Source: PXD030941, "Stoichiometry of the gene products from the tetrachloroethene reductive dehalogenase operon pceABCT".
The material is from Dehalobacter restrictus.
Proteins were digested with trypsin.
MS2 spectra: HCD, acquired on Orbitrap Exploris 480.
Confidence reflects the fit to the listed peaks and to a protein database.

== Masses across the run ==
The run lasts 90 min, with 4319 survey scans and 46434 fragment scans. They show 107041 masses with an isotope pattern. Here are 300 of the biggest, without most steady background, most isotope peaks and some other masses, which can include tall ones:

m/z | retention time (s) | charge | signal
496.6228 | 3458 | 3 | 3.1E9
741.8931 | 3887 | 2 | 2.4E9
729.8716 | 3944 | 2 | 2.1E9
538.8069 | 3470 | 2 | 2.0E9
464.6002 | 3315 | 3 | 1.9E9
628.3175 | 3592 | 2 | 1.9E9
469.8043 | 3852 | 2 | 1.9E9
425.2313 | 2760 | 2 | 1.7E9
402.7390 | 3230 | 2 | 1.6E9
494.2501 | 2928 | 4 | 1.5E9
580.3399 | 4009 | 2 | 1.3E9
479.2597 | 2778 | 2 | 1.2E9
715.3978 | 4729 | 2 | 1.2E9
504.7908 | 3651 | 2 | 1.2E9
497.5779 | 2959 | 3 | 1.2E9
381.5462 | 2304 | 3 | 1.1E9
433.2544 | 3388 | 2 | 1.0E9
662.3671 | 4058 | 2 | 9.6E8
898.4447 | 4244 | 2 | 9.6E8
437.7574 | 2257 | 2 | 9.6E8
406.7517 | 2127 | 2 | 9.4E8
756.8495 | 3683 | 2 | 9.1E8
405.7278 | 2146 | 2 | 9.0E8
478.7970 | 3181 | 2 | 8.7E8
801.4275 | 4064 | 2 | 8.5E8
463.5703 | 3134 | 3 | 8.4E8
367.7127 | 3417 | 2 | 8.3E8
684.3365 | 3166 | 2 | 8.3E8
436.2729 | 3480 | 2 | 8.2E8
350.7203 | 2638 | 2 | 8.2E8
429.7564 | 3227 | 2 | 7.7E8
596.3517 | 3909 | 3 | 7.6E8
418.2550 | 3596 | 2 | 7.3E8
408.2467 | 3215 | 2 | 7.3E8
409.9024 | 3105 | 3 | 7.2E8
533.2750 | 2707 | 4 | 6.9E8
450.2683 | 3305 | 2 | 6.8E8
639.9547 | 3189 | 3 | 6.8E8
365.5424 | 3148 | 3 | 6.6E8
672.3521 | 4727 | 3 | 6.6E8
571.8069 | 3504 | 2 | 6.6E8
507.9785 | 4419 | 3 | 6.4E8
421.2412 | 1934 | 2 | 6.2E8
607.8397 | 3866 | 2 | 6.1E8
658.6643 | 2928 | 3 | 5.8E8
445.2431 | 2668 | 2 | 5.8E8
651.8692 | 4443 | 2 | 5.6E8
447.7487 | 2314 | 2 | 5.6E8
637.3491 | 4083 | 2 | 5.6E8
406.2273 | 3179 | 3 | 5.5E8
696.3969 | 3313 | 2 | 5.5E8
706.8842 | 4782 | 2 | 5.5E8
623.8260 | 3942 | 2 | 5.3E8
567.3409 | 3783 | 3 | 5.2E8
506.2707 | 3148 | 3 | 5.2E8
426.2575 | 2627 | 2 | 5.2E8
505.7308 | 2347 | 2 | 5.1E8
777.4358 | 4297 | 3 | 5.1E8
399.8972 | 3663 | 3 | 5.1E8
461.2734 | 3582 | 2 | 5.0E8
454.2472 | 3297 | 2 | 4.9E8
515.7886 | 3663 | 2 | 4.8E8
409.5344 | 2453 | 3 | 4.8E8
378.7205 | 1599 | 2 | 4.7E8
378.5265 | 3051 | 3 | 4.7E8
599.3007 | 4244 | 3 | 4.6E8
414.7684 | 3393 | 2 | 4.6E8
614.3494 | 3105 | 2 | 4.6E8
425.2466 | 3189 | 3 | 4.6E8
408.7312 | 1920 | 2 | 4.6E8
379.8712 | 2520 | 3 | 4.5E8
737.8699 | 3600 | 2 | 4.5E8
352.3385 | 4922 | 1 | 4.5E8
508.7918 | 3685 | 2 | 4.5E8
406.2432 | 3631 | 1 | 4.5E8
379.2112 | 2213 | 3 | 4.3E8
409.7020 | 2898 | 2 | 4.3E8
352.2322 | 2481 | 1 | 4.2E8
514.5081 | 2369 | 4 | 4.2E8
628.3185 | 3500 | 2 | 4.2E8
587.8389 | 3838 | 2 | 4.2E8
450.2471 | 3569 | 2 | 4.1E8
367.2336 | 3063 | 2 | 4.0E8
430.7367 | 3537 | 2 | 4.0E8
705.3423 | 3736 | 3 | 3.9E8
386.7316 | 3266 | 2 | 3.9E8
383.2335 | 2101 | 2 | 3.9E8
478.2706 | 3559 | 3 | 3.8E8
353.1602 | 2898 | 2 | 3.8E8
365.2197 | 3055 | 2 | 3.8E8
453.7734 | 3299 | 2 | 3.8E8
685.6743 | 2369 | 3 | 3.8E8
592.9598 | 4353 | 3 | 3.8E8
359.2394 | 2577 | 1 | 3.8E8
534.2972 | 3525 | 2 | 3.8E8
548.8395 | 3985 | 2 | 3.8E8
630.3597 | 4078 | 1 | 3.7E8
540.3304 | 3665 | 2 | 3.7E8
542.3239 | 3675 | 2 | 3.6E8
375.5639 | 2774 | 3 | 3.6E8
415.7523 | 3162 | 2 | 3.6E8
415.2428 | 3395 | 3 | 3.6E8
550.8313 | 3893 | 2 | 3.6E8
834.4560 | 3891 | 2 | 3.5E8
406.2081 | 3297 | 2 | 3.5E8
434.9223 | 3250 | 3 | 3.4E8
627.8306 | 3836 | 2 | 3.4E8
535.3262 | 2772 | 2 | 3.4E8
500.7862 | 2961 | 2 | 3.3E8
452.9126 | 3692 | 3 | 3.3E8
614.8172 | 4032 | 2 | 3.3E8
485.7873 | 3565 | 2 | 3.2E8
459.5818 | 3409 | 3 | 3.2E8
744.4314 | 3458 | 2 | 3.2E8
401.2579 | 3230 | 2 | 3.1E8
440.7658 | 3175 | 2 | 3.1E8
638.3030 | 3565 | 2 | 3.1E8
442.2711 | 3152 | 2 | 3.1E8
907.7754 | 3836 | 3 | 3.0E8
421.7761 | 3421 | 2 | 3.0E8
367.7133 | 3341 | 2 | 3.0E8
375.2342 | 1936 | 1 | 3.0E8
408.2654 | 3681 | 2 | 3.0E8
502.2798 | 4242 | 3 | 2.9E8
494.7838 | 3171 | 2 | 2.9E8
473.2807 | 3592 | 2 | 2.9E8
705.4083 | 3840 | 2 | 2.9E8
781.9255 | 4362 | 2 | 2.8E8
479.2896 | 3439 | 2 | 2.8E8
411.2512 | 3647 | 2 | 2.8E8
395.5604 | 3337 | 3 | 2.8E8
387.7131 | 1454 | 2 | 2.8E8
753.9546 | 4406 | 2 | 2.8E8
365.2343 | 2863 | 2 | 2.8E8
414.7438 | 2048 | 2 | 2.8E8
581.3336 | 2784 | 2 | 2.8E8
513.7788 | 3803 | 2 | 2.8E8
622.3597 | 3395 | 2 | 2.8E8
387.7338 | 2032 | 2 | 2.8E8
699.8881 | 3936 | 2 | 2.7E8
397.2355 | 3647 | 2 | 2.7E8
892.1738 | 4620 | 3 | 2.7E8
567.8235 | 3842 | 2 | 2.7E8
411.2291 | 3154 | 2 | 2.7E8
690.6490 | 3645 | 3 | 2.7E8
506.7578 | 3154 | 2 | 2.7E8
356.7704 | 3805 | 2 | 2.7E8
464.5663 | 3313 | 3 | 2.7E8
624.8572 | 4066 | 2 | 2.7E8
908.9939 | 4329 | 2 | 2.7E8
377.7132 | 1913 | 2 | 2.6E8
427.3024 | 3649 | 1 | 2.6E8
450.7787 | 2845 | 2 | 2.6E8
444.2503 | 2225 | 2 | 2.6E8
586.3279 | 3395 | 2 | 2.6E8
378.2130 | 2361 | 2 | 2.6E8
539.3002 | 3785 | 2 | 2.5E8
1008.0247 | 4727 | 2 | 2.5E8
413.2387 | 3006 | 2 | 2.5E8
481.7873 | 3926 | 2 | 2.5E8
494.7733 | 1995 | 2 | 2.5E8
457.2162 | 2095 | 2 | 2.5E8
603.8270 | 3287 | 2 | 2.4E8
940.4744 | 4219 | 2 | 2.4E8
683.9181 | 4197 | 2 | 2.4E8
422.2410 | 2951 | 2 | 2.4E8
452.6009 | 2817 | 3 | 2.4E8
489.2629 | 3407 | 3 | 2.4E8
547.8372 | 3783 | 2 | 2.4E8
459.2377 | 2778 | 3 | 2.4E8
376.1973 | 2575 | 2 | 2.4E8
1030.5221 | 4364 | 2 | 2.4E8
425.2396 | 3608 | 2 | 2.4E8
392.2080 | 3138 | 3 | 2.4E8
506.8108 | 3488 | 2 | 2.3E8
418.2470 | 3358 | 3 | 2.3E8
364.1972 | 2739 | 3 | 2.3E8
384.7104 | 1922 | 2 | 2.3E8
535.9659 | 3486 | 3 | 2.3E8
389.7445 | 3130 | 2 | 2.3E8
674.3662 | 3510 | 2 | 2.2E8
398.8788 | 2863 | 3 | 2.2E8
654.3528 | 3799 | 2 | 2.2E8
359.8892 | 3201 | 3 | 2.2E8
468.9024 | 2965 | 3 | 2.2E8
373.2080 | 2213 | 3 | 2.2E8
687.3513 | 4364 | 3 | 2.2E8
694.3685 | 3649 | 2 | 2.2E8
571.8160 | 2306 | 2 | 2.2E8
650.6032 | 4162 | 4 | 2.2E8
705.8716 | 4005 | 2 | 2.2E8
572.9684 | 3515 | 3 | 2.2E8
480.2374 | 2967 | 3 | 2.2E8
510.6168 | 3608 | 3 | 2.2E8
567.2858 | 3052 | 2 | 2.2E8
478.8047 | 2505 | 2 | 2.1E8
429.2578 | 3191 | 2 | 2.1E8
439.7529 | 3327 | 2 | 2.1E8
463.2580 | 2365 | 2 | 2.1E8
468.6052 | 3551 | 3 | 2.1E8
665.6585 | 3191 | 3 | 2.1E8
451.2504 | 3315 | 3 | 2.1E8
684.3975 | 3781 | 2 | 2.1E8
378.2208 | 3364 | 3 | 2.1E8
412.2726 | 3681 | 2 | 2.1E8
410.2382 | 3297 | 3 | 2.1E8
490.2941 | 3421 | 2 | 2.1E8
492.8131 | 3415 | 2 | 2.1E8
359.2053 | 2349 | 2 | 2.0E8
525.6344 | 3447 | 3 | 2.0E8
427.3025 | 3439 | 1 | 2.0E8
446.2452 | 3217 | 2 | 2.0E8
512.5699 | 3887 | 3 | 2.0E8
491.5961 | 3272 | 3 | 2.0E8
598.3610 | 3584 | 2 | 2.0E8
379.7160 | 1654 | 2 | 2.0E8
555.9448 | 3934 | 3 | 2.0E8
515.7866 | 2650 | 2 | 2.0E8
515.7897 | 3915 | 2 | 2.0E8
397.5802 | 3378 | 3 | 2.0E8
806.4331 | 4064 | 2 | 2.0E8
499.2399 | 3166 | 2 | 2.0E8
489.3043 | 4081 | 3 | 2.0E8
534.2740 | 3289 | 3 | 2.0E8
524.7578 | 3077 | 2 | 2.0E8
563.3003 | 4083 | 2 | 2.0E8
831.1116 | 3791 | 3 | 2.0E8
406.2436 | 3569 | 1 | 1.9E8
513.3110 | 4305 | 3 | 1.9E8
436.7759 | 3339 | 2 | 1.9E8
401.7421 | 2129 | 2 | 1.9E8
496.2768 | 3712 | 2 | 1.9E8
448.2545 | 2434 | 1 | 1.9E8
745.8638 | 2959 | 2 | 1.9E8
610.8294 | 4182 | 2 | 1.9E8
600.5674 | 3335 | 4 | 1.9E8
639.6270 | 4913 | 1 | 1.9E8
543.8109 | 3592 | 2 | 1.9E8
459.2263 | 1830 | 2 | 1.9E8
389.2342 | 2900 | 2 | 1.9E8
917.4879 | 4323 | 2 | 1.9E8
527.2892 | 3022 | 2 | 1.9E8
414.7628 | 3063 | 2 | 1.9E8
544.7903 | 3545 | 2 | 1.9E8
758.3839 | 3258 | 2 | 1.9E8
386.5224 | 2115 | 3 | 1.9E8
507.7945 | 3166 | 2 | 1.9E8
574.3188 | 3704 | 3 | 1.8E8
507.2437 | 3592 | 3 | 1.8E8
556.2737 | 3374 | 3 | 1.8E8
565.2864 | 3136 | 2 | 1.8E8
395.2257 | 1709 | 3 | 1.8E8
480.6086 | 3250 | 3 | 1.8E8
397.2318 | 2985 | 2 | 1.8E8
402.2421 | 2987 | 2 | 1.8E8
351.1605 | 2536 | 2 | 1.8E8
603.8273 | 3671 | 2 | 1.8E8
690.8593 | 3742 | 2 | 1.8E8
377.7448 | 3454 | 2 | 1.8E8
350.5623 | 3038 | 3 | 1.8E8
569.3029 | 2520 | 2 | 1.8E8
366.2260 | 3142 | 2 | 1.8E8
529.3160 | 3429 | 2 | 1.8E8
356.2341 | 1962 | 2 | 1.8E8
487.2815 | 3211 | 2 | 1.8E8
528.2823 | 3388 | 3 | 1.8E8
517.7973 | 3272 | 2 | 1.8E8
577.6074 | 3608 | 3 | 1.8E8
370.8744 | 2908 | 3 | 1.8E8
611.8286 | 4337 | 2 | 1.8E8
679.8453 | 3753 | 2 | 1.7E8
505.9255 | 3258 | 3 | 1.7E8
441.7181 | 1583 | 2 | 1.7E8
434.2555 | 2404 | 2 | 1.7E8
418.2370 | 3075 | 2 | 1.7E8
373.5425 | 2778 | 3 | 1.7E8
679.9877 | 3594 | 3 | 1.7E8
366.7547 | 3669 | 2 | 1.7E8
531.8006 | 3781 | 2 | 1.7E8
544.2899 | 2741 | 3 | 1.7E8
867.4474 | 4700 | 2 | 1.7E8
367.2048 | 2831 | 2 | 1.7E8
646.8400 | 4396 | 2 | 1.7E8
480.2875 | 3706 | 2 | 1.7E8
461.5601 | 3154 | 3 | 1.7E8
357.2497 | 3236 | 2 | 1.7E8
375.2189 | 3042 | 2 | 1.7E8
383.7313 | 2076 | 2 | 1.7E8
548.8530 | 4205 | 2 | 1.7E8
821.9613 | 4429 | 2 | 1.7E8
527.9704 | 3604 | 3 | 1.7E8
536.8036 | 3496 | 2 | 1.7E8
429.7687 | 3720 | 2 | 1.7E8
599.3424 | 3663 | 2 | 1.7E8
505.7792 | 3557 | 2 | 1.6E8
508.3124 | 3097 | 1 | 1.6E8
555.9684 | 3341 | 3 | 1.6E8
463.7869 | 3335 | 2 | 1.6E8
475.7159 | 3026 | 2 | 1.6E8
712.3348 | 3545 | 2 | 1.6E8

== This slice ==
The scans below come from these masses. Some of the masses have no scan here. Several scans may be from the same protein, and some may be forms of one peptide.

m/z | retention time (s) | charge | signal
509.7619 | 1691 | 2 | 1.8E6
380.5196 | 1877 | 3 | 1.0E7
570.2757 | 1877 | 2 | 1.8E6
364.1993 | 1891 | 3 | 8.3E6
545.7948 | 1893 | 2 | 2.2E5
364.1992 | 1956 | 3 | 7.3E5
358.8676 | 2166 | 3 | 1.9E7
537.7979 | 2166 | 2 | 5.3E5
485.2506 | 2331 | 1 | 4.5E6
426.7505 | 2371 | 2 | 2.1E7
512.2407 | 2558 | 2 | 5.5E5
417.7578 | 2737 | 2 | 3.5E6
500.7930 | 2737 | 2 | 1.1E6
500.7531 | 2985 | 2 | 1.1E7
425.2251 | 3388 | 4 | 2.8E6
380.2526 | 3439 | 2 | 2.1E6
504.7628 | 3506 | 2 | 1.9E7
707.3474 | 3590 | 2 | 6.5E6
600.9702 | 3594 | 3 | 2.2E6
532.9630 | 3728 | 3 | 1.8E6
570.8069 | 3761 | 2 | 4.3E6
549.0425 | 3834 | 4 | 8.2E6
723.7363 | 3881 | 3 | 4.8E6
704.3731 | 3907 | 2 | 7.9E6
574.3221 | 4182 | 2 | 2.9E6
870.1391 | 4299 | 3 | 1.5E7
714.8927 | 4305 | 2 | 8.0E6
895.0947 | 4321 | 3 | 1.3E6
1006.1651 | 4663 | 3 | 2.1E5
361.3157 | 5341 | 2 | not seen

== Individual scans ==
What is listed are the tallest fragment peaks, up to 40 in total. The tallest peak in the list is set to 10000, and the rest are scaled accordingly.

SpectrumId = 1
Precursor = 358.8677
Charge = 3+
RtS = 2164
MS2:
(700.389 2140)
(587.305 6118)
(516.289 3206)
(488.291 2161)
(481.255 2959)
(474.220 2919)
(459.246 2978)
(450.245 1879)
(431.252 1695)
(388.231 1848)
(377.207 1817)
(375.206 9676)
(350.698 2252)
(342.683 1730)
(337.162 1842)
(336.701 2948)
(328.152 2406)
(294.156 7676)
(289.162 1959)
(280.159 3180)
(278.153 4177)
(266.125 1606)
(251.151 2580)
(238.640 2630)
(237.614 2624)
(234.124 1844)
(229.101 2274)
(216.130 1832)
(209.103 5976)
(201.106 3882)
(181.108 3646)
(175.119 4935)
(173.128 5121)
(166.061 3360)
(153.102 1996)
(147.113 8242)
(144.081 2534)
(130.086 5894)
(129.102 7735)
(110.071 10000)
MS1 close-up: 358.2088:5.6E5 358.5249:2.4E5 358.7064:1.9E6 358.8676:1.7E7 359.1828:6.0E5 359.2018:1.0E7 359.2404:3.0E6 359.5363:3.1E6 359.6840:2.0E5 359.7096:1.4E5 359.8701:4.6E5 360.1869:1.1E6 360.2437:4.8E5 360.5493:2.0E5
Fragment assignments: y1 147.113; y2 278.153; y3 375.206; y4 488.291; y6++ 377.207; y8++ 481.255; b2 251.151; b4 459.246; b5 587.305; b5++ 294.156; b6 700.389; b6++ 350.698; y1-H2O 129.102; y1-NH3 130.086; a4 431.252; internal HA-CO 181.108; internal PM-CO 201.106; internal HA 209.103; internal PM 229.101; internal HQ 266.125; internal AHQ 337.162; internal AHQL 450.245; internal HAHQ 474.220; imm H 110.071
Shortlist:
1. IHAHQLPMK | firm
From: Stage 0 sporulation protein (GQ588_00860, A0A857DET4)

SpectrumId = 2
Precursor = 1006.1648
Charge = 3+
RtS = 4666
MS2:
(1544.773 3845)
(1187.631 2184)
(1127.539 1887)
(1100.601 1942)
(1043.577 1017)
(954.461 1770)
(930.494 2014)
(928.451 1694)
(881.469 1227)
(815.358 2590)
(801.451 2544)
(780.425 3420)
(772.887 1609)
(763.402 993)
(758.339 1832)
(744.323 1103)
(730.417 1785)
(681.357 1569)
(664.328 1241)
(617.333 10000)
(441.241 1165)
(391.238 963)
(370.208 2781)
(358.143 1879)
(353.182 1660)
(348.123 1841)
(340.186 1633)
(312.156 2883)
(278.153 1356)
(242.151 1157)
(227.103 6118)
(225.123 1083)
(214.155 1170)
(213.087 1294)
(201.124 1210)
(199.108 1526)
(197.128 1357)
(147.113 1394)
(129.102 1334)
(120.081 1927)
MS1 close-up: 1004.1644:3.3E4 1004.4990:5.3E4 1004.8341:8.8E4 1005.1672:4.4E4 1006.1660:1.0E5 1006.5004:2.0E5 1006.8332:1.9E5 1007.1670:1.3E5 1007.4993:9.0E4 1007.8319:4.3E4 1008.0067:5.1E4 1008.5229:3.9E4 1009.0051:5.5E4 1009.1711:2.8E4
Fragment assignments: y1 147.113; y2 278.153; y3 391.238; y5 617.333; y6 730.417; y7 801.451; y8 930.494; y9 1043.577; y10 1100.601; y11 1187.631; y14 1544.773; y14++ 772.887; b2 242.151; b3 370.208; b6 681.357; b7 780.425; b8 881.469; b10 1127.539; y1-H2O 129.102; b2-NH3 225.123; b3-NH3 353.182; b6-NH3 664.328; b7-NH3 763.402; a2 214.155; internal PE-CO 199.108; internal VT 201.124; internal PD 213.087; internal PE 227.103; internal PDV 312.156; internal LPE 340.186; internal TMD 348.123; internal MPE 358.143
Shortlist:
1. QLQPDVVTMDITMPEMSGLEALPEIMK | firm
From: Stage 0 sporulation protein A homolog (GQ588_04560, A0A857DHI3)

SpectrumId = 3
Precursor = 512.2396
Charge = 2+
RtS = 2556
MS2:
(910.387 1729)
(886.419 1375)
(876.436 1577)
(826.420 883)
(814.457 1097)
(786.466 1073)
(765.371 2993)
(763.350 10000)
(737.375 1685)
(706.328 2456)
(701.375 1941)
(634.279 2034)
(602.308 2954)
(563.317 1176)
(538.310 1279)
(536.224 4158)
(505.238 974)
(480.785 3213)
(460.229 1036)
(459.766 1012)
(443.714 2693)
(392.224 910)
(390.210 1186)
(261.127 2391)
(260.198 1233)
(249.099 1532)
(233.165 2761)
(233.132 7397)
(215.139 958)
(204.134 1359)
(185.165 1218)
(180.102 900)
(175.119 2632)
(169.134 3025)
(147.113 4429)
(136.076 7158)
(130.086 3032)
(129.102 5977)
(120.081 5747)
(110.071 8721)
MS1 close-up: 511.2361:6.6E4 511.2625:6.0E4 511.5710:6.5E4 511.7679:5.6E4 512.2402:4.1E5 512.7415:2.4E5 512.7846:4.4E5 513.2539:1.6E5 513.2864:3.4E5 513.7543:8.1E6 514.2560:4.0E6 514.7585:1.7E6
Fragment assignments: y1 175.119; y5 536.224; y7 706.328; y8 763.350; y9 876.436; b2 261.127; a2 233.132
Shortlist:
1. M[Oxidation]LGGLGSC[Carbamidomethyl]GR | tentative
2. M[Oxidation]LGGIGSC[Carbamidomethyl]GR | tentative
Mass alone cannot separate the I and L versions.
From: Stage 0 sporulation protein (GQ588_00860, A0A857DET4)

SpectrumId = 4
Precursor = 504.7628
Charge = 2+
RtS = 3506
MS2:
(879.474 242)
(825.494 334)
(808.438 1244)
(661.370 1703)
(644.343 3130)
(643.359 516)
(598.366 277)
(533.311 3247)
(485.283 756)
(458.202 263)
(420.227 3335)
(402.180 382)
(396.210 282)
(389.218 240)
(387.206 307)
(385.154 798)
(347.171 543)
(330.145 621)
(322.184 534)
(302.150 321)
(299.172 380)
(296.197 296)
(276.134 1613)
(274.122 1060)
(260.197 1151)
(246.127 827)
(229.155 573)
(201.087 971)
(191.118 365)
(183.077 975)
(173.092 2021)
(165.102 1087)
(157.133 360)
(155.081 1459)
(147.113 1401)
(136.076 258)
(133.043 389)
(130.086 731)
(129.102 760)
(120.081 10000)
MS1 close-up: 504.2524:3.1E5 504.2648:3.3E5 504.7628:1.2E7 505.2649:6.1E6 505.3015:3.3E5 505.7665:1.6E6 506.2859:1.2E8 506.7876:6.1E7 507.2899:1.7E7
Fragment assignments: y1 147.113; y2 260.197; y3 420.227; y4 533.311; y5 661.370; y6 808.438; y7 879.474; b2 201.087; y1-H2O 129.102; y1-NH3 130.086; y5-NH3 644.343; y6-NH3++ 396.210; b2-H2O 183.077; b3-H2O 330.145; b4-H2O 458.202; a2 173.092; internal IC[Carbamidomethyl]-CO 246.127; internal IC[Carbamidomethyl] 274.122; internal FQ 276.134; internal AFQ 347.171; internal IC[Carbamidomethyl]L 387.206; internal FQI 389.218; internal QIC[Carbamidomethyl] 402.180; imm F 120.081; imm C(cam) 133.043
Shortlist:
1. EAFQIC[Carbamidomethyl]LK | firm
From: Stage 0 sporulation protein (GQ588_00860, A0A857DET4)

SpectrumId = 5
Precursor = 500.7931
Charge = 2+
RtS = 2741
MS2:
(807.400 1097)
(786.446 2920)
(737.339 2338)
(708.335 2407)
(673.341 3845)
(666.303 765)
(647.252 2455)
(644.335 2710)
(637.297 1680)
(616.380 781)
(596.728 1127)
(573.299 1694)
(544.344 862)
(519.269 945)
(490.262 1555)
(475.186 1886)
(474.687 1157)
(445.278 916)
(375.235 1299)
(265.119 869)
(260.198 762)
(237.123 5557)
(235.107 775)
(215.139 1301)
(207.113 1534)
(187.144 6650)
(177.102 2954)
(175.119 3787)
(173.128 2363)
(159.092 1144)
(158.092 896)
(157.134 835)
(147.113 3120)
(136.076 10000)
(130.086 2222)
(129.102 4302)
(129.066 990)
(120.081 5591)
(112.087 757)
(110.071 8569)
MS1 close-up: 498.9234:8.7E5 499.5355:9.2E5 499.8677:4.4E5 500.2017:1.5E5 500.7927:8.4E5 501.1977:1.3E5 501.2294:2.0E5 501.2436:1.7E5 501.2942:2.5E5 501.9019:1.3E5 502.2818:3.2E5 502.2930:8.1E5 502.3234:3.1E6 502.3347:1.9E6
Fragment assignments: y1 147.113; y2 260.198; y4 445.278; y5 544.344; y7 786.446; b2 215.139; y1-H2O 129.102; y1-NH3 130.086; a2 187.144
Shortlist:
1. TLNQVNALK | good
From: Stage 0 sporulation protein A homolog (GQ588_04560, A0A857DHI3)

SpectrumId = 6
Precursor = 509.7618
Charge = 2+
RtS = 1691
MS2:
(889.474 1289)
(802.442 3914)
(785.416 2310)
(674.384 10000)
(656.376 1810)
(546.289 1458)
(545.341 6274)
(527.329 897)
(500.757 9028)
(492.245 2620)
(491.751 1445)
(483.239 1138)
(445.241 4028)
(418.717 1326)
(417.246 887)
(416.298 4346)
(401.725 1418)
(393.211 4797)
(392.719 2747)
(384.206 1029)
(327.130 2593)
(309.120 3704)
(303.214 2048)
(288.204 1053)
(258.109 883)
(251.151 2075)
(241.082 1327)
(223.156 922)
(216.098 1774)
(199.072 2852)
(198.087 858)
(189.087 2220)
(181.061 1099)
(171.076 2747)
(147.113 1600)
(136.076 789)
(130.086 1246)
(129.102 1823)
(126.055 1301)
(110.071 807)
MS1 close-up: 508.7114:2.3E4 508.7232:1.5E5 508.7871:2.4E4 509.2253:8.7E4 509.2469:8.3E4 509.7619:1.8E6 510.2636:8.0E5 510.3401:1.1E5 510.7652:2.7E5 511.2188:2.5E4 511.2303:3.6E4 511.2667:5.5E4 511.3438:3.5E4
Fragment assignments: y1 147.113; y2 303.214; y3 416.298; y4 545.341; y5 674.384; y6 802.442; y6++ 401.725; y7 889.474; y7++ 445.241; y1-H2O 129.102; y1-NH3 130.086; y4-H2O 527.329; y5-H2O 656.376; y6-NH3 785.416; y6-H2O++ 392.719; y6-NH3++ 393.211; b2-H2O 199.072; b3-H2O 327.130; a2 189.087; precursor-H2O++ 500.757; internal SQ-H2O 198.087; internal SQ 216.098; internal QE 258.109
Shortlist:
1. ESQEELRK | firm
From: Stage 0 sporulation protein (GQ588_00860, A0A857DET4)

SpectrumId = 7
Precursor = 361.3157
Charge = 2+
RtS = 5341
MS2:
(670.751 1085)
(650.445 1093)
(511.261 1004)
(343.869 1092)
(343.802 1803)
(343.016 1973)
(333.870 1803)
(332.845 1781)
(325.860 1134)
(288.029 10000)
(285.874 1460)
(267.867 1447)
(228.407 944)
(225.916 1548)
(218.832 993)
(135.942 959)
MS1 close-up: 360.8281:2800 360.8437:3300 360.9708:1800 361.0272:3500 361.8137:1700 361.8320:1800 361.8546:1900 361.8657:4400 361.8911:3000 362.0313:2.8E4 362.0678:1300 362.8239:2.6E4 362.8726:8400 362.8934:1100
Fragment assignments: no ion series assigned
Shortlist: not identified

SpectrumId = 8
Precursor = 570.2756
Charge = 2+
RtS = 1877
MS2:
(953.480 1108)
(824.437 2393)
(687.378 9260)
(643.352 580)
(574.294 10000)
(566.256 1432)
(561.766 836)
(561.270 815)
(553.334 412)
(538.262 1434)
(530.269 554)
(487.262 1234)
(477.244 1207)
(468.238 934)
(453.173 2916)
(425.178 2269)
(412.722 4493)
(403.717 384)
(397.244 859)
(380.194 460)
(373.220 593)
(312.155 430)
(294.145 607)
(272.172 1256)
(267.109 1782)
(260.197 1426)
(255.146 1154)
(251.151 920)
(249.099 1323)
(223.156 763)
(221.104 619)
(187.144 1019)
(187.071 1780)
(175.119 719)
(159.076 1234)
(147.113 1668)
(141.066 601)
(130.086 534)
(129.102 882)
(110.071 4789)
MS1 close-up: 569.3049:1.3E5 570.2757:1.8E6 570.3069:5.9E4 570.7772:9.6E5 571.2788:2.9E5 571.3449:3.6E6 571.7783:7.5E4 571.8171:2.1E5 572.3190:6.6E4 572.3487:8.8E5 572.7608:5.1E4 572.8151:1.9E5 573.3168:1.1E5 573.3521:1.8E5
Fragment assignments: y1 175.119; y2 272.172; y3 373.220; y4 487.262; y5 574.294; y6 687.378; y7 824.437; y7++ 412.722; y8 953.480; y8++ 477.244; b2 187.071; b4 453.173; b5 566.256; y2-NH3 255.146; y7-H2O++ 403.717; y8-H2O++ 468.238; a2 159.076; a4 425.178; a5 538.262; precursor-H2O++ 561.270; precursor-NH3++ 561.766; internal HL-CO 223.156; internal EH-H2O 249.099; internal HL 251.151; internal EH 267.109; internal EHL 380.194; imm H 110.071
Shortlist:
1. GEEHLSNTPR | firm

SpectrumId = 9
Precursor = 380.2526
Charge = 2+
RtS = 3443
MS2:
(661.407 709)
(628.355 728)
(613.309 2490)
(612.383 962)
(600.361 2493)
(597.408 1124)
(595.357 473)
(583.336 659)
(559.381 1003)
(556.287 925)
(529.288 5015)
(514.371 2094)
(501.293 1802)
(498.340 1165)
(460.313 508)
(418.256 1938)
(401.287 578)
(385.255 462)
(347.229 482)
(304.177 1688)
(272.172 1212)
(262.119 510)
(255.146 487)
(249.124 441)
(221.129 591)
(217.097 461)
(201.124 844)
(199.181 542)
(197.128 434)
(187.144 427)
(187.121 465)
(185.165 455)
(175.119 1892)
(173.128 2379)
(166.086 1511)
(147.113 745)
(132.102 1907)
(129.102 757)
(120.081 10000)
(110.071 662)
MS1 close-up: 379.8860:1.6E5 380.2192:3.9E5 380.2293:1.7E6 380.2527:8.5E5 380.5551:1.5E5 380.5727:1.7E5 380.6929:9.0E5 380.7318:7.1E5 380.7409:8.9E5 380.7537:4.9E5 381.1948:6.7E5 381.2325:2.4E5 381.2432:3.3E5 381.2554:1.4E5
Fragment assignments: y1 147.113; y3 347.229; y4 460.313; y5 559.381; b2 201.124; y1-H2O 129.102; a2 173.128
Shortlist:
1. SLVLSLK | speculative
2. TVVLSIK | speculative
The fragments do not clearly separate these candidates.
From: DNA replication and repair protein RecF (recF, A0A857DF19), if the peptide is right

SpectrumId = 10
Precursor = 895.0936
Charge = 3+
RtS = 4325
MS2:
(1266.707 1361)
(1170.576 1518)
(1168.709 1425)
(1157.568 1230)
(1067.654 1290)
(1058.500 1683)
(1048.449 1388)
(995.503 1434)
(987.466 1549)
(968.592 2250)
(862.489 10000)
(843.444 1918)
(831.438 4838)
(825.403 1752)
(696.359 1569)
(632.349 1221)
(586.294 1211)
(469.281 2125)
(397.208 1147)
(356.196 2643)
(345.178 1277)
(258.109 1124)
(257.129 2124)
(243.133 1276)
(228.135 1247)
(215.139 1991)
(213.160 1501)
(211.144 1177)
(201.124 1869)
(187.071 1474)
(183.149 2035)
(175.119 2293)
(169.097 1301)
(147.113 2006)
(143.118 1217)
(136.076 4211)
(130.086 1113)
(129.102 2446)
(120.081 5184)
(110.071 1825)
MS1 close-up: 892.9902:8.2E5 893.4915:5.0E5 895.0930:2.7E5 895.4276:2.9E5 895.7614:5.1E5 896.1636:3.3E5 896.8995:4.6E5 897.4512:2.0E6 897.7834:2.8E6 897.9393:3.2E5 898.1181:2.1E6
Fragment assignments: y1 147.113; y3 397.208; y6 696.359; y7 825.403; y9 995.503; b9 1048.449; y1-H2O 129.102; y1-NH3 130.086; internal GEA 258.109; internal LQN 356.196; imm F 120.081; imm Y 136.076
Shortlist:
1. NMLQNNGFEVVGEAANGLEGLESYK | good
From: Stage 0 sporulation protein A homolog (GQ588_04560, A0A857DHI3)

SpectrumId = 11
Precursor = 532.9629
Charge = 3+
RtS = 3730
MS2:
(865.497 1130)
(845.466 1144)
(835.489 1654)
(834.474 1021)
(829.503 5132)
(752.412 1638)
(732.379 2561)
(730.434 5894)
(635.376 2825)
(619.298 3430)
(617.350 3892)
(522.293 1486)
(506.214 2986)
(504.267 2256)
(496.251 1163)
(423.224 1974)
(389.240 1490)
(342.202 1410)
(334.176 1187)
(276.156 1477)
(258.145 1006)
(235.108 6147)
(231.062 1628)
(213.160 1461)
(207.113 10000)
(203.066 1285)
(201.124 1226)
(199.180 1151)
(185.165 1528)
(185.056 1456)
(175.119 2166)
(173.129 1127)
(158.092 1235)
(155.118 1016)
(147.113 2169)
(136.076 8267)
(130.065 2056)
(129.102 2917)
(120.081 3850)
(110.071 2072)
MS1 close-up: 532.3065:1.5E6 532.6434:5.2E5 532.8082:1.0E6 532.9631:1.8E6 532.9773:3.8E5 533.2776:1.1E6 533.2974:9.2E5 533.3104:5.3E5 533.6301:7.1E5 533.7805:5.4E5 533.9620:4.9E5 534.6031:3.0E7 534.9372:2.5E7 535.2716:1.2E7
Fragment assignments: y1 175.119; y4 506.214; y5 619.298; y6 732.379; y7 845.466; b7 752.412; b8 865.497; y1-NH3 158.092; b11-H2O++ 617.350
Shortlist:
1. KPGLPC[Carbamidomethyl]VLLLC[Carbamidomethyl]GNR | good

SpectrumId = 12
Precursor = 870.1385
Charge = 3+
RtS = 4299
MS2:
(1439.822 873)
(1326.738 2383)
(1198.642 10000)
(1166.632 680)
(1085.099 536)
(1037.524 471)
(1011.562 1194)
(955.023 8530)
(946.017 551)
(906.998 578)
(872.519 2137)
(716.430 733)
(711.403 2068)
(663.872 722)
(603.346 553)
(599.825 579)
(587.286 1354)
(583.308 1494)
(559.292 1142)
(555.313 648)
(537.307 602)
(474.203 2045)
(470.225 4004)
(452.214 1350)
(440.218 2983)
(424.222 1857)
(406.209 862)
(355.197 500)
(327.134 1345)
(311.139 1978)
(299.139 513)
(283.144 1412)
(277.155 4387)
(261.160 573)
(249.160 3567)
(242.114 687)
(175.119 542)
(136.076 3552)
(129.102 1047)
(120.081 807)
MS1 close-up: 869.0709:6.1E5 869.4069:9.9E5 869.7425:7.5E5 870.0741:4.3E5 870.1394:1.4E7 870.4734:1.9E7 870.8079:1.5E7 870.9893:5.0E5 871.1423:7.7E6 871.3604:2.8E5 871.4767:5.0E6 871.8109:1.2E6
Fragment assignments: y1 175.119; y5 603.346; y6 716.430; y8 872.519; y11 1198.642; y11++ 599.825; y12 1326.738; y12++ 663.872; y13 1439.822; y18++ 955.023; y19++ 1011.562; y20++ 1085.099; y21++ 1166.632; b2 277.155; b3 440.218; b4 587.286; y13-H2O++ 711.403; y18-H2O++ 946.017; a2 249.160; a4 559.292; internal PGS 242.114; internal FL 261.160; internal YF-CO 283.144; internal YY-CO 299.139; internal YF 311.139; internal YY 327.134; internal LPGS 355.197; internal YFL 424.222; internal PGSLD 470.225; internal YYF 474.203; internal PGSLDI 583.308; imm F 120.081; imm Y 136.076
Shortlist:
1. IYYFLPGSLDIKPNDGVIVETVR | firm
From: Stage 0 sporulation protein (GQ588_00860, A0A857DET4)

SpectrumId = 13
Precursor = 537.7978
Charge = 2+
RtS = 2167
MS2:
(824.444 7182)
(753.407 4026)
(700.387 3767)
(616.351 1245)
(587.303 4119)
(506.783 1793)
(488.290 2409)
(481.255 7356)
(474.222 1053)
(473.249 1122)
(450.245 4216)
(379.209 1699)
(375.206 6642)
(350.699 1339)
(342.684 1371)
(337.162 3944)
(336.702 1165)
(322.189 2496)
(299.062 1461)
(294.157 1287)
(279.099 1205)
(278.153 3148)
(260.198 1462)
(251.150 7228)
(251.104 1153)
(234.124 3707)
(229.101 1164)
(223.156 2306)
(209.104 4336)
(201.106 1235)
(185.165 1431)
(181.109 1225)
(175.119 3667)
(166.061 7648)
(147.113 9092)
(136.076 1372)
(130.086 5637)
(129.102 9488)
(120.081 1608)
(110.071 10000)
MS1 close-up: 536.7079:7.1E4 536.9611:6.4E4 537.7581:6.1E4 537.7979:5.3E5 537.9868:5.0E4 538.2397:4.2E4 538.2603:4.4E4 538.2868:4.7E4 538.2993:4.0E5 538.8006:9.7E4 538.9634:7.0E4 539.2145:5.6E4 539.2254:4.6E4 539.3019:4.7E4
The same neutral mass as scan 1, at another charge and at about the same time. Recurring here: that scan's b5++, b6, b6++, y1, y2, y3, y4 and y8++.
Fragment assignments: y1 147.113; y2 278.153; y3 375.206; y4 488.290; y5 616.351; y6 753.407; y7 824.444; y8++ 481.255; b2 251.150; b3 322.189; b5 587.303; b5++ 294.157; b6 700.387; b6++ 350.699; y1-H2O 129.102; y1-NH3 130.086; a2 223.156; internal HA-CO 181.109; internal PM-CO 201.106; internal HA 209.104; internal PM 229.101; internal AHQ 337.162; internal HQL 379.209; internal AHQL 450.245; internal HAHQ 474.222; imm H 110.071
Shortlist:
1. IHAHQLPMK | firm
From: Stage 0 sporulation protein (GQ588_00860, A0A857DET4)

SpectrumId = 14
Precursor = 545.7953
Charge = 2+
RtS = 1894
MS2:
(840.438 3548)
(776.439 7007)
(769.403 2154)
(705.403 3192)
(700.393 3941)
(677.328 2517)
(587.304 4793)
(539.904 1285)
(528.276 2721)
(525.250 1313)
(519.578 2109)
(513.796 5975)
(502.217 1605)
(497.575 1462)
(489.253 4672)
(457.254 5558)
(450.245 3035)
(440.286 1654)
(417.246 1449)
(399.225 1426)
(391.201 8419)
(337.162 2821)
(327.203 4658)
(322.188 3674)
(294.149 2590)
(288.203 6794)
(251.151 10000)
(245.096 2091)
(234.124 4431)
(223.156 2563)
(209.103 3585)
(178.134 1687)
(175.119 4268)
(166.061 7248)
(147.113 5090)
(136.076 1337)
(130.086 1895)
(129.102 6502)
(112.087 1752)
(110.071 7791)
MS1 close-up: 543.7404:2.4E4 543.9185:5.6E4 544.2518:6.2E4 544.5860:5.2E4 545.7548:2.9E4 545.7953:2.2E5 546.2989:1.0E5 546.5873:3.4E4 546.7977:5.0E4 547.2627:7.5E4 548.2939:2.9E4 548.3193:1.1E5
Compared with scan 1, the neutral mass is about 15.99 Da heavier. The peaks in common include that scan's b2, b5, b6 and y1. Moved by the same mass, divided by the ion's charge: that scan's y2 to 294.149, y3 to 391.201, y8++ to 489.253.
Fragment assignments: y1 147.113; y2 294.149; y3 391.201; y6 769.403; y7 840.438; y8++ 489.253; b2 251.151; b3 322.188; b5 587.304; b6 700.393; b7++ 399.225; y1-H2O 129.102; y1-NH3 130.086; y3-CH4SO 327.203; y4-CH4SO 440.286; y6-CH4SO 705.403; y7-CH4SO 776.439; y8-CH4SO++ 457.254; a2 223.156; precursor-CH4SO++ 513.796; internal HA 209.103; internal PM[Oxidation] 245.096; internal AHQ 337.162; internal AHQL 450.245; imm H 110.071
Shortlist:
1. IHAHQLPM[Oxidation]K | firm
From: Stage 0 sporulation protein (GQ588_00860, A0A857DET4)

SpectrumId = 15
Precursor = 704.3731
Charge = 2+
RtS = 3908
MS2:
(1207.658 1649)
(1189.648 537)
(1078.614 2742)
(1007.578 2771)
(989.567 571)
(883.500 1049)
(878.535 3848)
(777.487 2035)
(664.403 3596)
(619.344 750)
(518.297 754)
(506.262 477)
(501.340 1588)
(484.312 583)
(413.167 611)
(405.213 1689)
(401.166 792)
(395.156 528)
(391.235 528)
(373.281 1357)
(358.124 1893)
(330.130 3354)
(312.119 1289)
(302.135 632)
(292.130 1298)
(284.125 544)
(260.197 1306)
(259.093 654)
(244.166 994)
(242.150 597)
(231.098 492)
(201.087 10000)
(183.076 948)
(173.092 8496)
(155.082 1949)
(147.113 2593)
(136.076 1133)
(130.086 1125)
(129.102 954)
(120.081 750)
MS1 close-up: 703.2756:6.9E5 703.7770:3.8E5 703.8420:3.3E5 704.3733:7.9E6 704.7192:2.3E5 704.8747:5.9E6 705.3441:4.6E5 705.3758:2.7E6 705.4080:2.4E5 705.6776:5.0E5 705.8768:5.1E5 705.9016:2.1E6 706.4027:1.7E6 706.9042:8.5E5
Fragment assignments: y1 147.113; y2 260.197; y3 373.281; y4 501.340; y5 664.403; y6 777.487; y7 878.535; y8 1007.578; y9 1078.614; y10 1207.658; b2 201.087; b3 330.130; b4 401.166; y1-H2O 129.102; y1-NH3 130.086; y4-NH3 484.312; y8-H2O 989.567; y10-H2O 1189.648; b2-H2O 183.076; b3-H2O 312.119; a2 173.092; a3 302.135; internal ET 231.098; internal QL 242.150; internal EE 259.093; internal YQ 292.130; internal LYQ 405.213; internal TLYQ 506.262; internal LYQL 518.297; imm Y 136.076
Shortlist:
1. AEEAETLYQLIK | firm
From: RQC P-site tRNA stabilizing factor (rqcP, A0A857DDR4)

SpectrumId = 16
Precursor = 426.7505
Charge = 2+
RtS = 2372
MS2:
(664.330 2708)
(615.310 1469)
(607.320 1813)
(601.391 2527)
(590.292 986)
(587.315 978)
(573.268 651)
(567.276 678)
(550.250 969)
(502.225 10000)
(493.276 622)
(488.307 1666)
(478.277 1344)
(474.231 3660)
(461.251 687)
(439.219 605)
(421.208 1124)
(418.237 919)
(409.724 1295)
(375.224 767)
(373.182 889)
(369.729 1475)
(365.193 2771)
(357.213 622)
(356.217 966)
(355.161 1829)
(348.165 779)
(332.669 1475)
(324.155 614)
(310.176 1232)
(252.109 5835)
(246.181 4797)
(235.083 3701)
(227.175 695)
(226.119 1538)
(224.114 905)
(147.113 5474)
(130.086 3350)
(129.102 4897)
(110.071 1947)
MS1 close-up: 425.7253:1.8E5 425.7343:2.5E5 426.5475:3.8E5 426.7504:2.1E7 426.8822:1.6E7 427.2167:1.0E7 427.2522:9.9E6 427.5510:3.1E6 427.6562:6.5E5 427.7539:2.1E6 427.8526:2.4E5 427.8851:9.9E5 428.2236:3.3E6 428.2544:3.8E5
Fragment assignments: y1 147.113; y2 246.181; y3 375.224; y4 488.307; y5 601.391; y6++ 369.729; b2 252.109; b3 365.193; b4 478.277; b5 607.320; y1-H2O 129.102; y1-NH3 130.086; y3-H2O 357.213; b2-NH3 235.083; b3-NH3 348.165; b4-NH3 461.251; b5-NH3 590.292; a2 224.114; precursor-NH3++ 418.237; internal IL 227.175; internal ILE 356.217; internal HILE 493.276; imm H 110.071
Shortlist:
1. NHILEVK | firm
From: RQC P-site tRNA stabilizing factor (rqcP, A0A857DDR4)
Probably co-isolated: SREEIPQEYK (3+, m/z 426.88): y2 310.176; b3 373.182; y3 439.219; b4 502.225; y4 567.276; b5 615.310; y5 664.330

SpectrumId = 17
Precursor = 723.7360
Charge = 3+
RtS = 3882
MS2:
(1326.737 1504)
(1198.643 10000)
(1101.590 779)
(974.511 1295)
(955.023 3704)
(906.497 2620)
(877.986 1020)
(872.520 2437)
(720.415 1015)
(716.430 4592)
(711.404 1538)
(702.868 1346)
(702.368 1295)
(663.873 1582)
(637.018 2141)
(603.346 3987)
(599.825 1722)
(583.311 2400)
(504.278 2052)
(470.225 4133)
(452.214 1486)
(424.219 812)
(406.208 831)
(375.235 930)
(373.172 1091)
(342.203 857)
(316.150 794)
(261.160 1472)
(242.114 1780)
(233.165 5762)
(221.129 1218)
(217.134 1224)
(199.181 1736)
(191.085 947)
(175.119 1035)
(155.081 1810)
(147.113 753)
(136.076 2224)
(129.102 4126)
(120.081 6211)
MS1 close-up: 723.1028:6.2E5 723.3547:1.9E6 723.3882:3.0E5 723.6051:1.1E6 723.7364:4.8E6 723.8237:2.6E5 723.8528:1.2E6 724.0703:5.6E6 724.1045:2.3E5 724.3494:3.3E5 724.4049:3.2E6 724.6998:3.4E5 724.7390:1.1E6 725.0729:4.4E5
Compared with scan 12, this peptide measures about 439.21 Da lighter. Recurring here: scan 12's y5, y6, y8, y11, y11++, y12, y12++ and y18++.
Fragment assignments: y1 175.119; y3 375.235; y4 504.278; y5 603.346; y6 716.430; y8 872.520; y10 1101.590; y11 1198.643; y11++ 599.825; y12 1326.737; y12++ 663.873; y13++ 720.415; y16++ 877.986; y17++ 906.497; y18++ 955.023; y18+++ 637.018; b2 261.160; y13-H2O++ 711.404; b11-NH3++ 583.311; a2 233.165; internal PG 155.081; internal PGS 242.114; internal SLD 316.150; internal LDI 342.203; internal GSLD 373.172; internal PGSLD 470.225; imm F 120.081
Shortlist:
1. FLPGSLDIKPNDGVIVETVR | firm
From: Stage 0 sporulation protein (GQ588_00860, A0A857DET4)

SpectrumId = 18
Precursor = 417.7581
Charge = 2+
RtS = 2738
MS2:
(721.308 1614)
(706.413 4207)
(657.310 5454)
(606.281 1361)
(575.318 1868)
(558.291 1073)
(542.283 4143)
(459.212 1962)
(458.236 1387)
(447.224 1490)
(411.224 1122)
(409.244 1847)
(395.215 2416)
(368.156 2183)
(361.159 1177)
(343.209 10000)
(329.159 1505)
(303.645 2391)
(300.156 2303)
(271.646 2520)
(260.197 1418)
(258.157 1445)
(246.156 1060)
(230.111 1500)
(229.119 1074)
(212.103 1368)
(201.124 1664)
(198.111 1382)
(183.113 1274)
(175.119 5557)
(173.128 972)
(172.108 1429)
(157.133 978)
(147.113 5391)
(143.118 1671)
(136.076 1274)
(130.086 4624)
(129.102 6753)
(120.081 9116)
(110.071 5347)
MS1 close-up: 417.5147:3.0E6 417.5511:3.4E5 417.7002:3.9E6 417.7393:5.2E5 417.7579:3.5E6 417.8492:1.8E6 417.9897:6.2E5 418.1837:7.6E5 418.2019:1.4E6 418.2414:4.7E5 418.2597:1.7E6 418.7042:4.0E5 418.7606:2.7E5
Fragment assignments: y1 147.113; y2 260.197; y6 706.413; b5 575.318; y1-H2O 129.102; y1-NH3 130.086; b4-NH3 411.224; b5-NH3 558.291; precursor-NH3++ 409.244; internal GEL 300.156; internal GELF 447.224; imm F 120.081
Shortlist:
1. KGELFIK | tentative
2. KGEIFIK | tentative
Mass alone cannot separate the I and L versions.
From: Helix-turn-helix domain-containing protein (GQ588_12280, A0A857DML7)

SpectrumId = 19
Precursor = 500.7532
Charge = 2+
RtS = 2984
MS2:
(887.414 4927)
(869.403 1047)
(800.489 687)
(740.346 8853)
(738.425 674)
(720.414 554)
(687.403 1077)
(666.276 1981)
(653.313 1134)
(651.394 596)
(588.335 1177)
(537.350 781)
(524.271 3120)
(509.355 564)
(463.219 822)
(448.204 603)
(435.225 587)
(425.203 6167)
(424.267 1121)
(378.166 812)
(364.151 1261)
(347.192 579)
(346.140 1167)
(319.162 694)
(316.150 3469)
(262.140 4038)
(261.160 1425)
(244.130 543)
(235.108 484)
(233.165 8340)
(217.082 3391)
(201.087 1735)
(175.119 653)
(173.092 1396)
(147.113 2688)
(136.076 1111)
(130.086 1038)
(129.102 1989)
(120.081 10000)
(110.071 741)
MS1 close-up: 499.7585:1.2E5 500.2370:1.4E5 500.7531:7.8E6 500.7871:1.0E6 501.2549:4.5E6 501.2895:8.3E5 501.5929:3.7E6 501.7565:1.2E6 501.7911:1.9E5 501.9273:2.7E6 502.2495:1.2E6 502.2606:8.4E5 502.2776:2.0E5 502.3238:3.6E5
Fragment assignments: y1 147.113; y2 262.140; y3 425.203; y4 524.271; y5 653.313; y6 740.346; y7 887.414; b2 261.160; y1-H2O 129.102; y1-NH3 130.086; y2-H2O 244.130; y7-H2O 869.403; a2 233.165; internal SE 217.082; internal FS 235.108; internal SEV 316.150; internal FSE-H2O 346.140; internal FSE 364.151; internal VYD 378.166; internal FSEV 463.219; imm F 120.081; imm Y 136.076
Shortlist:
1. IFSEVYDK | firm
From: Stage 0 sporulation protein (GQ588_00860, A0A857DET4)
Probably co-isolated: RPGLINSVSMEGDK (3+, m/z 501.59): y3 319.162; b4 424.267; y4 448.204; b5 537.350; b6 651.394; y6 666.276; b7 738.425

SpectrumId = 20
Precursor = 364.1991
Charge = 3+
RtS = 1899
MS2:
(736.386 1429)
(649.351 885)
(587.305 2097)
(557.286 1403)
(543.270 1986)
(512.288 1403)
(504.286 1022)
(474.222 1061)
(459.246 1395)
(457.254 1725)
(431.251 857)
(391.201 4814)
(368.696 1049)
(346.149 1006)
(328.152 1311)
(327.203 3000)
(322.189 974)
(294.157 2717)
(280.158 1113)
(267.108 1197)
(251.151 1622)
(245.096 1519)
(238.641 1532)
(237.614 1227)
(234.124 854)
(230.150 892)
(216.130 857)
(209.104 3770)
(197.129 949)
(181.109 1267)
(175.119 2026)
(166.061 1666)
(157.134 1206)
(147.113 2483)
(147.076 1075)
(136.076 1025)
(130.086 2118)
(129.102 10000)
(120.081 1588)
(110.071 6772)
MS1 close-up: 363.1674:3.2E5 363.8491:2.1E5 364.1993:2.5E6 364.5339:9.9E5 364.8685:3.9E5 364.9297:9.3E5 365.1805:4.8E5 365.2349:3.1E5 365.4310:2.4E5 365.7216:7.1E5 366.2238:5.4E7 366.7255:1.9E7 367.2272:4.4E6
The same neutral mass as scan 14, in a different charge state and at about the same time. The peaks in common include that scan's b2, b3, b5, y1 and y3.
Fragment assignments: y1 147.113; y3 391.201; y4 504.286; b2 251.151; b3 322.189; b4 459.246; b5 587.305; b5++ 294.157; y1-H2O 129.102; y1-NH3 130.086; y2-CH4SO 230.150; y3-CH4SO 327.203; a4 431.251; internal HAHQ 474.222; imm H 110.071
Shortlist:
1. IHAHQLPM[Oxidation]K | firm
From: Stage 0 sporulation protein (GQ588_00860, A0A857DET4)

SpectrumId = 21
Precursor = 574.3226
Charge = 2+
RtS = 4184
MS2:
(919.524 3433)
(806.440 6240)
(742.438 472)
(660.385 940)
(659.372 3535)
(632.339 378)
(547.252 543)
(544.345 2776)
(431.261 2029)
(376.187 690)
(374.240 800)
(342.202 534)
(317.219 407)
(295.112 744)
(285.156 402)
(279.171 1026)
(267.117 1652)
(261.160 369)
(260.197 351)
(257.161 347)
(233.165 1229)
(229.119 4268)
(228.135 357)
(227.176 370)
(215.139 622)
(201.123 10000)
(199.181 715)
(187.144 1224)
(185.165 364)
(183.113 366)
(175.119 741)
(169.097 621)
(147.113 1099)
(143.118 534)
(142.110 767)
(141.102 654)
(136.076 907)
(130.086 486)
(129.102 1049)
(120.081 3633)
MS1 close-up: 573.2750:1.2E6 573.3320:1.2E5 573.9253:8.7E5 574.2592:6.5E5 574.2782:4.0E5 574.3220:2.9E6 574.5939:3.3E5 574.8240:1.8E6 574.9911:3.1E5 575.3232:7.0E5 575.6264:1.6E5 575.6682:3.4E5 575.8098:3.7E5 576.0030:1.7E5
Fragment assignments: y1 147.113; y2 260.197; y3 317.219; y4 374.240; y5 431.261; y6 544.345; y7 659.372; y8 806.440; y9 919.524; b2 229.119; b3 342.202; y1-H2O 129.102; y1-NH3 130.086; a2 201.123; internal II-CO 199.181; internal II 227.176; internal IGG 228.135; internal IF-CO 233.165; internal IF 261.160; internal IGGG 285.156; internal IFD 376.187; imm F 120.081
Shortlist:
1. DIIFDIGGGIK | firm

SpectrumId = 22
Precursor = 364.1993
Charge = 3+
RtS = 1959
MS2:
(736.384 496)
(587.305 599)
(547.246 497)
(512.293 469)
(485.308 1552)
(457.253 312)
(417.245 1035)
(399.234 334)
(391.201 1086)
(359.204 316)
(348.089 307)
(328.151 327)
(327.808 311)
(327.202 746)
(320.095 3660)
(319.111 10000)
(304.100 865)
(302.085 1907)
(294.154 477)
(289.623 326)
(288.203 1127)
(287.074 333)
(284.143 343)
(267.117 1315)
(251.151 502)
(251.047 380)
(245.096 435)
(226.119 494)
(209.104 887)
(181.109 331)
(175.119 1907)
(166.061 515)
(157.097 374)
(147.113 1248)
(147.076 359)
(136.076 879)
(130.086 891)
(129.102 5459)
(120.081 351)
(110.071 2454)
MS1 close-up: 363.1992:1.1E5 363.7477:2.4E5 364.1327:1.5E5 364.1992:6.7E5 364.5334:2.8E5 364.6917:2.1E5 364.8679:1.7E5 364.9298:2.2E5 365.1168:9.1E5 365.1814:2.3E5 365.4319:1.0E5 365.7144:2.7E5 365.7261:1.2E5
The same neutral mass as scan 14, in a different charge state. Shared peaks include that scan's b2, b5, y1 and y3.
Fragment assignments: y1 147.113; y3 391.201; b2 251.151; b5 587.305; b5++ 294.154; y1-H2O 129.102; y1-NH3 130.086; y3-CH4SO 327.202; imm H 110.071
Shortlist:
1. IHAHQLPM[Oxidation]K | firm
From: Stage 0 sporulation protein (GQ588_00860, A0A857DET4)

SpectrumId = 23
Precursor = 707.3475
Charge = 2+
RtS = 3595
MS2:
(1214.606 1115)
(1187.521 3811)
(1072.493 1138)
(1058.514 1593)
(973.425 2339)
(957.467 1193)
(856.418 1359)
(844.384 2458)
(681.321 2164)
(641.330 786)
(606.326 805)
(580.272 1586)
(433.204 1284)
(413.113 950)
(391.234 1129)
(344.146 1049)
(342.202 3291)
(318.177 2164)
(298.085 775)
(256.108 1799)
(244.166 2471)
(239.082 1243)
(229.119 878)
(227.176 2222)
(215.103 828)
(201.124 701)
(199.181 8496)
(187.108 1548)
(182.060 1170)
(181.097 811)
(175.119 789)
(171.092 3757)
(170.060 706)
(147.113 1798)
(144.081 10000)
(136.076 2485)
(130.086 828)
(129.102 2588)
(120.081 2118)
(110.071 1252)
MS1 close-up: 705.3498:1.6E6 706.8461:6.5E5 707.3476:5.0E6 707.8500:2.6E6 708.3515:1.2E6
Fragment assignments: y1 147.113; y3 318.177; y4 433.204; y5 580.272; y6 681.321; y7 844.384; y8 973.425; y9 1072.493; y10 1187.521; b2 227.176; b3 342.202; y1-H2O 129.102; y1-NH3 130.086; a2 199.181; internal DV-CO 187.108; internal ID-CO 201.124; internal DV 215.103; internal ID 229.119; internal DVE 344.146; imm F 120.081; imm Y 136.076
Shortlist:
1. LIDVEYTFDGNK | firm
From: Stage 0 sporulation protein (GQ588_00860, A0A857DET4)

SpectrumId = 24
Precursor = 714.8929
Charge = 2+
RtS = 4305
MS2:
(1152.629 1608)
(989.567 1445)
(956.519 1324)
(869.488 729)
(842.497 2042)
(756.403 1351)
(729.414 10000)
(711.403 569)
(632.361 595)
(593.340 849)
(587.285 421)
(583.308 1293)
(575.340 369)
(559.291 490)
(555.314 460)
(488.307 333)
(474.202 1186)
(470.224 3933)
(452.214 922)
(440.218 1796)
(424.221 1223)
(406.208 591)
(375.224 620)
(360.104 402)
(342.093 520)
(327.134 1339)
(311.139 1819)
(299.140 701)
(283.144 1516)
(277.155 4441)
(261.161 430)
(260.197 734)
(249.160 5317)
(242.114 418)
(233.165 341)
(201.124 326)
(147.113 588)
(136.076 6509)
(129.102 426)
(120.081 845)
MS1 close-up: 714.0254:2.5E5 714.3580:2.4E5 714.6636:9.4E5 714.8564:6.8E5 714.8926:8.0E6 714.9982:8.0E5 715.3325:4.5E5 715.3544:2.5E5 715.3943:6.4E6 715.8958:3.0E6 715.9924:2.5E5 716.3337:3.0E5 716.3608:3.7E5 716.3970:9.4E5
Compared with scan 12, the neutral mass is about 1179.62 Da lighter. Shared peaks include that scan's b2, b3 and b4. Shifted by that mass: scan 12's y12 to 147.113 (y1 here), y13 to 260.197 (y2 here).
Fragment assignments: y1 147.113; y2 260.197; y3 375.224; y4 488.307; y5 575.340; y6 632.361; y7 729.414; y8 842.497; y9 989.567; y10 1152.629; b2 277.155; b3 440.218; b4 587.285; y1-H2O 129.102; y7-H2O 711.403; a2 249.160; a4 559.291; internal SL 201.124; internal FL-CO 233.165; internal PGS 242.114; internal FL 261.161; internal YF-CO 283.144; internal YY-CO 299.140; internal YF 311.139; internal YY 327.134; internal YFL 424.221; internal PGSLD 470.224; internal YYF 474.202; internal PGSLDI 583.308; imm F 120.081; imm Y 136.076
Shortlist:
1. IYYFLPGSLDIK | firm
From: Stage 0 sporulation protein (GQ588_00860, A0A857DET4)

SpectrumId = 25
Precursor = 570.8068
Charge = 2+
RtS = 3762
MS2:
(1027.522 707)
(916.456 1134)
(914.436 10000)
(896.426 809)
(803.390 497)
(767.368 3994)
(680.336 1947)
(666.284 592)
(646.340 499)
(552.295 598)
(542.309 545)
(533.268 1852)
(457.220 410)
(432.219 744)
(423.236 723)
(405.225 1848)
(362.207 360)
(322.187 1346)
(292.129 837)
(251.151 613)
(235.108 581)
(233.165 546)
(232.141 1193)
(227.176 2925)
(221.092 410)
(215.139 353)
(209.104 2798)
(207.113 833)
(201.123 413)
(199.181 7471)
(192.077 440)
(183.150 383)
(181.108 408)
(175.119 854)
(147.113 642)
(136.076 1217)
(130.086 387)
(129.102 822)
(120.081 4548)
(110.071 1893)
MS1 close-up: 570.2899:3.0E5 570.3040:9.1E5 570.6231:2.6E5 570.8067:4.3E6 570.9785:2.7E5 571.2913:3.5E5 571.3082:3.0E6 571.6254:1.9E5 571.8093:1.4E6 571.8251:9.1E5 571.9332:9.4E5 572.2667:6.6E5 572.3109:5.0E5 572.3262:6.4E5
Fragment assignments: y1 175.119; y2 232.141; y4 432.219; y5 533.268; y6 680.336; y7 767.368; y8 914.436; y9 1027.522; b2 227.176; y8-H2O 896.426; a2 199.181; internal FS-CO 207.113; internal FS 235.108; imm F 120.081
Shortlist:
1. IIFSFTAEGR | firm
From: Stage 0 sporulation protein (GQ588_00860, A0A857DET4)

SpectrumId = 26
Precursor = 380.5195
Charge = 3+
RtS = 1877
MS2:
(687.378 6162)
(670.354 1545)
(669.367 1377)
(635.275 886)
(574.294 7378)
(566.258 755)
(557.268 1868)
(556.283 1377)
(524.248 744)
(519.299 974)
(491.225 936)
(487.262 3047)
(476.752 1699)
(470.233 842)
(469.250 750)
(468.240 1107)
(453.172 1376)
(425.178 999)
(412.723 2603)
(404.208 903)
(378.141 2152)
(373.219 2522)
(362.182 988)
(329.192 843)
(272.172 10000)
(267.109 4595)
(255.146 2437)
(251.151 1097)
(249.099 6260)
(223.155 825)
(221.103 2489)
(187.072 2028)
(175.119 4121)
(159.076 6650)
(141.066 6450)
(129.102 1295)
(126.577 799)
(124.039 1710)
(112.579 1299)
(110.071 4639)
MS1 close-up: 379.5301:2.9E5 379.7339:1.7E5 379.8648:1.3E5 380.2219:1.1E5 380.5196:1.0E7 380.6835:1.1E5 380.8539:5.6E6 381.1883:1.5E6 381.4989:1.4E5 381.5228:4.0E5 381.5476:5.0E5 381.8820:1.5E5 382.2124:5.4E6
Same neutral mass as scan 8, at another charge and at about the same time. Recurring here: that scan's b5, y1, y2, y3, y4, y5, y6 and y7++.
Fragment assignments: y1 175.119; y2 272.172; y3 373.219; y4 487.262; y5 574.294; y6 687.378; y7++ 412.723; b2 187.072; b4 453.172; b5 566.258; y2-NH3 255.146; y4-H2O 469.250; y4-NH3 470.233; y5-H2O 556.283; y5-NH3 557.268; y6-H2O 669.367; y6-NH3 670.354; y7-NH3++ 404.208; y8-H2O++ 468.240; b6-H2O 635.275; a2 159.076; a4 425.178; internal HL-CO 223.155; internal EH-H2O 249.099; internal HL 251.151; internal EH 267.109; imm H 110.071
Shortlist:
1. GEEHLSNTPR | firm

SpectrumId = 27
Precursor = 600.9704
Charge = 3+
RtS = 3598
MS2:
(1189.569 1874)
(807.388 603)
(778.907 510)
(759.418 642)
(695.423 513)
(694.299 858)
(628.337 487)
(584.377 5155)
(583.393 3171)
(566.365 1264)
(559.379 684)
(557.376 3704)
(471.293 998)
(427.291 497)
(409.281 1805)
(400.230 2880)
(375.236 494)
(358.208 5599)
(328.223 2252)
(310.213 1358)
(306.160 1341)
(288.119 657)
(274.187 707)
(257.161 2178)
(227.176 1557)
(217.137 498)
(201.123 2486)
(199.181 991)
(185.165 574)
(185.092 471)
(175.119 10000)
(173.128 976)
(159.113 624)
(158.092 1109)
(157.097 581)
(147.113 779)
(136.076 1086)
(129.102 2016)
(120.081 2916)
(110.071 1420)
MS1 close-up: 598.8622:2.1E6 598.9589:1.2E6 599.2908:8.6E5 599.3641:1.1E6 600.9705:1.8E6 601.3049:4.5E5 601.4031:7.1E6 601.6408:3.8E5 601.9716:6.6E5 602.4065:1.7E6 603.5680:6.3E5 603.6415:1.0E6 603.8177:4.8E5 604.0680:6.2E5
Fragment assignments: y1 175.119; y2 306.160; y5 694.299; y6 807.388; y10 1189.569; b2 185.092; y1-NH3 158.092; a2 157.097; internal SAE 288.119
Shortlist:
1. PSAEVKPGDIIC[Carbamidomethyl]IDMR | good
From: RQC P-site tRNA stabilizing factor (rqcP, A0A857DDR4)

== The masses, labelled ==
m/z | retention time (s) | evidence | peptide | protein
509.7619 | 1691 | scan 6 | ESQEELRK | Stage 0 sporulation protein (A0A857DET4)
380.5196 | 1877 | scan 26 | GEEHLSNTPR | -
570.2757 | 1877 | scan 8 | GEEHLSNTPR | -
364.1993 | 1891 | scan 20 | IHAHQLPM[Oxidation]K | Stage 0 sporulation protein (A0A857DET4)
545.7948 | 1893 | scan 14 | IHAHQLPM[Oxidation]K | Stage 0 sporulation protein (A0A857DET4)
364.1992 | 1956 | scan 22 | IHAHQLPM[Oxidation]K | Stage 0 sporulation protein (A0A857DET4)
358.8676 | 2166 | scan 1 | IHAHQLPMK | Stage 0 sporulation protein (A0A857DET4)
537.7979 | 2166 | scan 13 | IHAHQLPMK | Stage 0 sporulation protein (A0A857DET4)
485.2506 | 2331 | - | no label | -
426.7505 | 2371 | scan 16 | NHILEVK | rqcP
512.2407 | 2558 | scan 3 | M[Oxidation]LGGLGSC[Carbamidomethyl]GR (I or L uncertain) | Stage 0 sporulation protein (A0A857DET4)
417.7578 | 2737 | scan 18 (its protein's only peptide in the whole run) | KGELFIK (I or L uncertain) | Helix-turn-helix domain-containing protein (A0A857DML7) (rests on one peptide)
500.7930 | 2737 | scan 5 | TLNQVNALK | Stage 0 sporulation protein A homolog (A0A857DHI3)
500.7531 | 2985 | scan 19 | IFSEVYDK | Stage 0 sporulation protein (A0A857DET4)
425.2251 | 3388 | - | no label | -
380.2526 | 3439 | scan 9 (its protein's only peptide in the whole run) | SLVLSLK (only a guess) | recF, if the peptide is right (rests on one peptide)
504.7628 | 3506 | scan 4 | EAFQIC[Carbamidomethyl]LK | Stage 0 sporulation protein (A0A857DET4)
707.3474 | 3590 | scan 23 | LIDVEYTFDGNK | Stage 0 sporulation protein (A0A857DET4)
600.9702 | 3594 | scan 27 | PSAEVKPGDIIC[Carbamidomethyl]IDMR | rqcP
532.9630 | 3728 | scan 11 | KPGLPC[Carbamidomethyl]VLLLC[Carbamidomethyl]GNR | -
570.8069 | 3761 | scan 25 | IIFSFTAEGR | Stage 0 sporulation protein (A0A857DET4)
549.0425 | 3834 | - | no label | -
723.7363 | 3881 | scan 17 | FLPGSLDIKPNDGVIVETVR | Stage 0 sporulation protein (A0A857DET4)
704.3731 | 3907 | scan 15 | AEEAETLYQLIK | rqcP
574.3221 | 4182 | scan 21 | DIIFDIGGGIK | -
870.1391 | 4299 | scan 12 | IYYFLPGSLDIKPNDGVIVETVR | Stage 0 sporulation protein (A0A857DET4)
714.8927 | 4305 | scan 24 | IYYFLPGSLDIK | Stage 0 sporulation protein (A0A857DET4)
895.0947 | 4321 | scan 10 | NMLQNNGFEVVGEAANGLEGLESYK | Stage 0 sporulation protein A homolog (A0A857DHI3)
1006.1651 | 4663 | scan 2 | QLQPDVVTMDITMPEMSGLEALPEIMK | Stage 0 sporulation protein A homolog (A0A857DHI3)
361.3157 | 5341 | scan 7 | no label | -

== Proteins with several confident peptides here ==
- Scans 1, 3, 4, 6, 12, 13, 14, 17, 19, 20, 22, 23, 24 and 25: 10 peptides of Stage 0 sporulation protein (GQ588_00860, A0A857DET4). These scans cover residues 15-37, 84-91, 93-123, 154-163 and 227-242 of its 250 residues.
- Scans 2, 5 and 10: 3 peptides of Stage 0 sporulation protein A homolog (GQ588_04560, A0A857DHI3). These scans cover residues 19-70 and 113-121 of its 121 residues.
- Scans 15, 16 and 27: 3 peptides of RQC P-site tRNA stabilizing factor (rqcP, A0A857DDR4). These scans cover residues 37-59 and 69-80 of its 84 residues.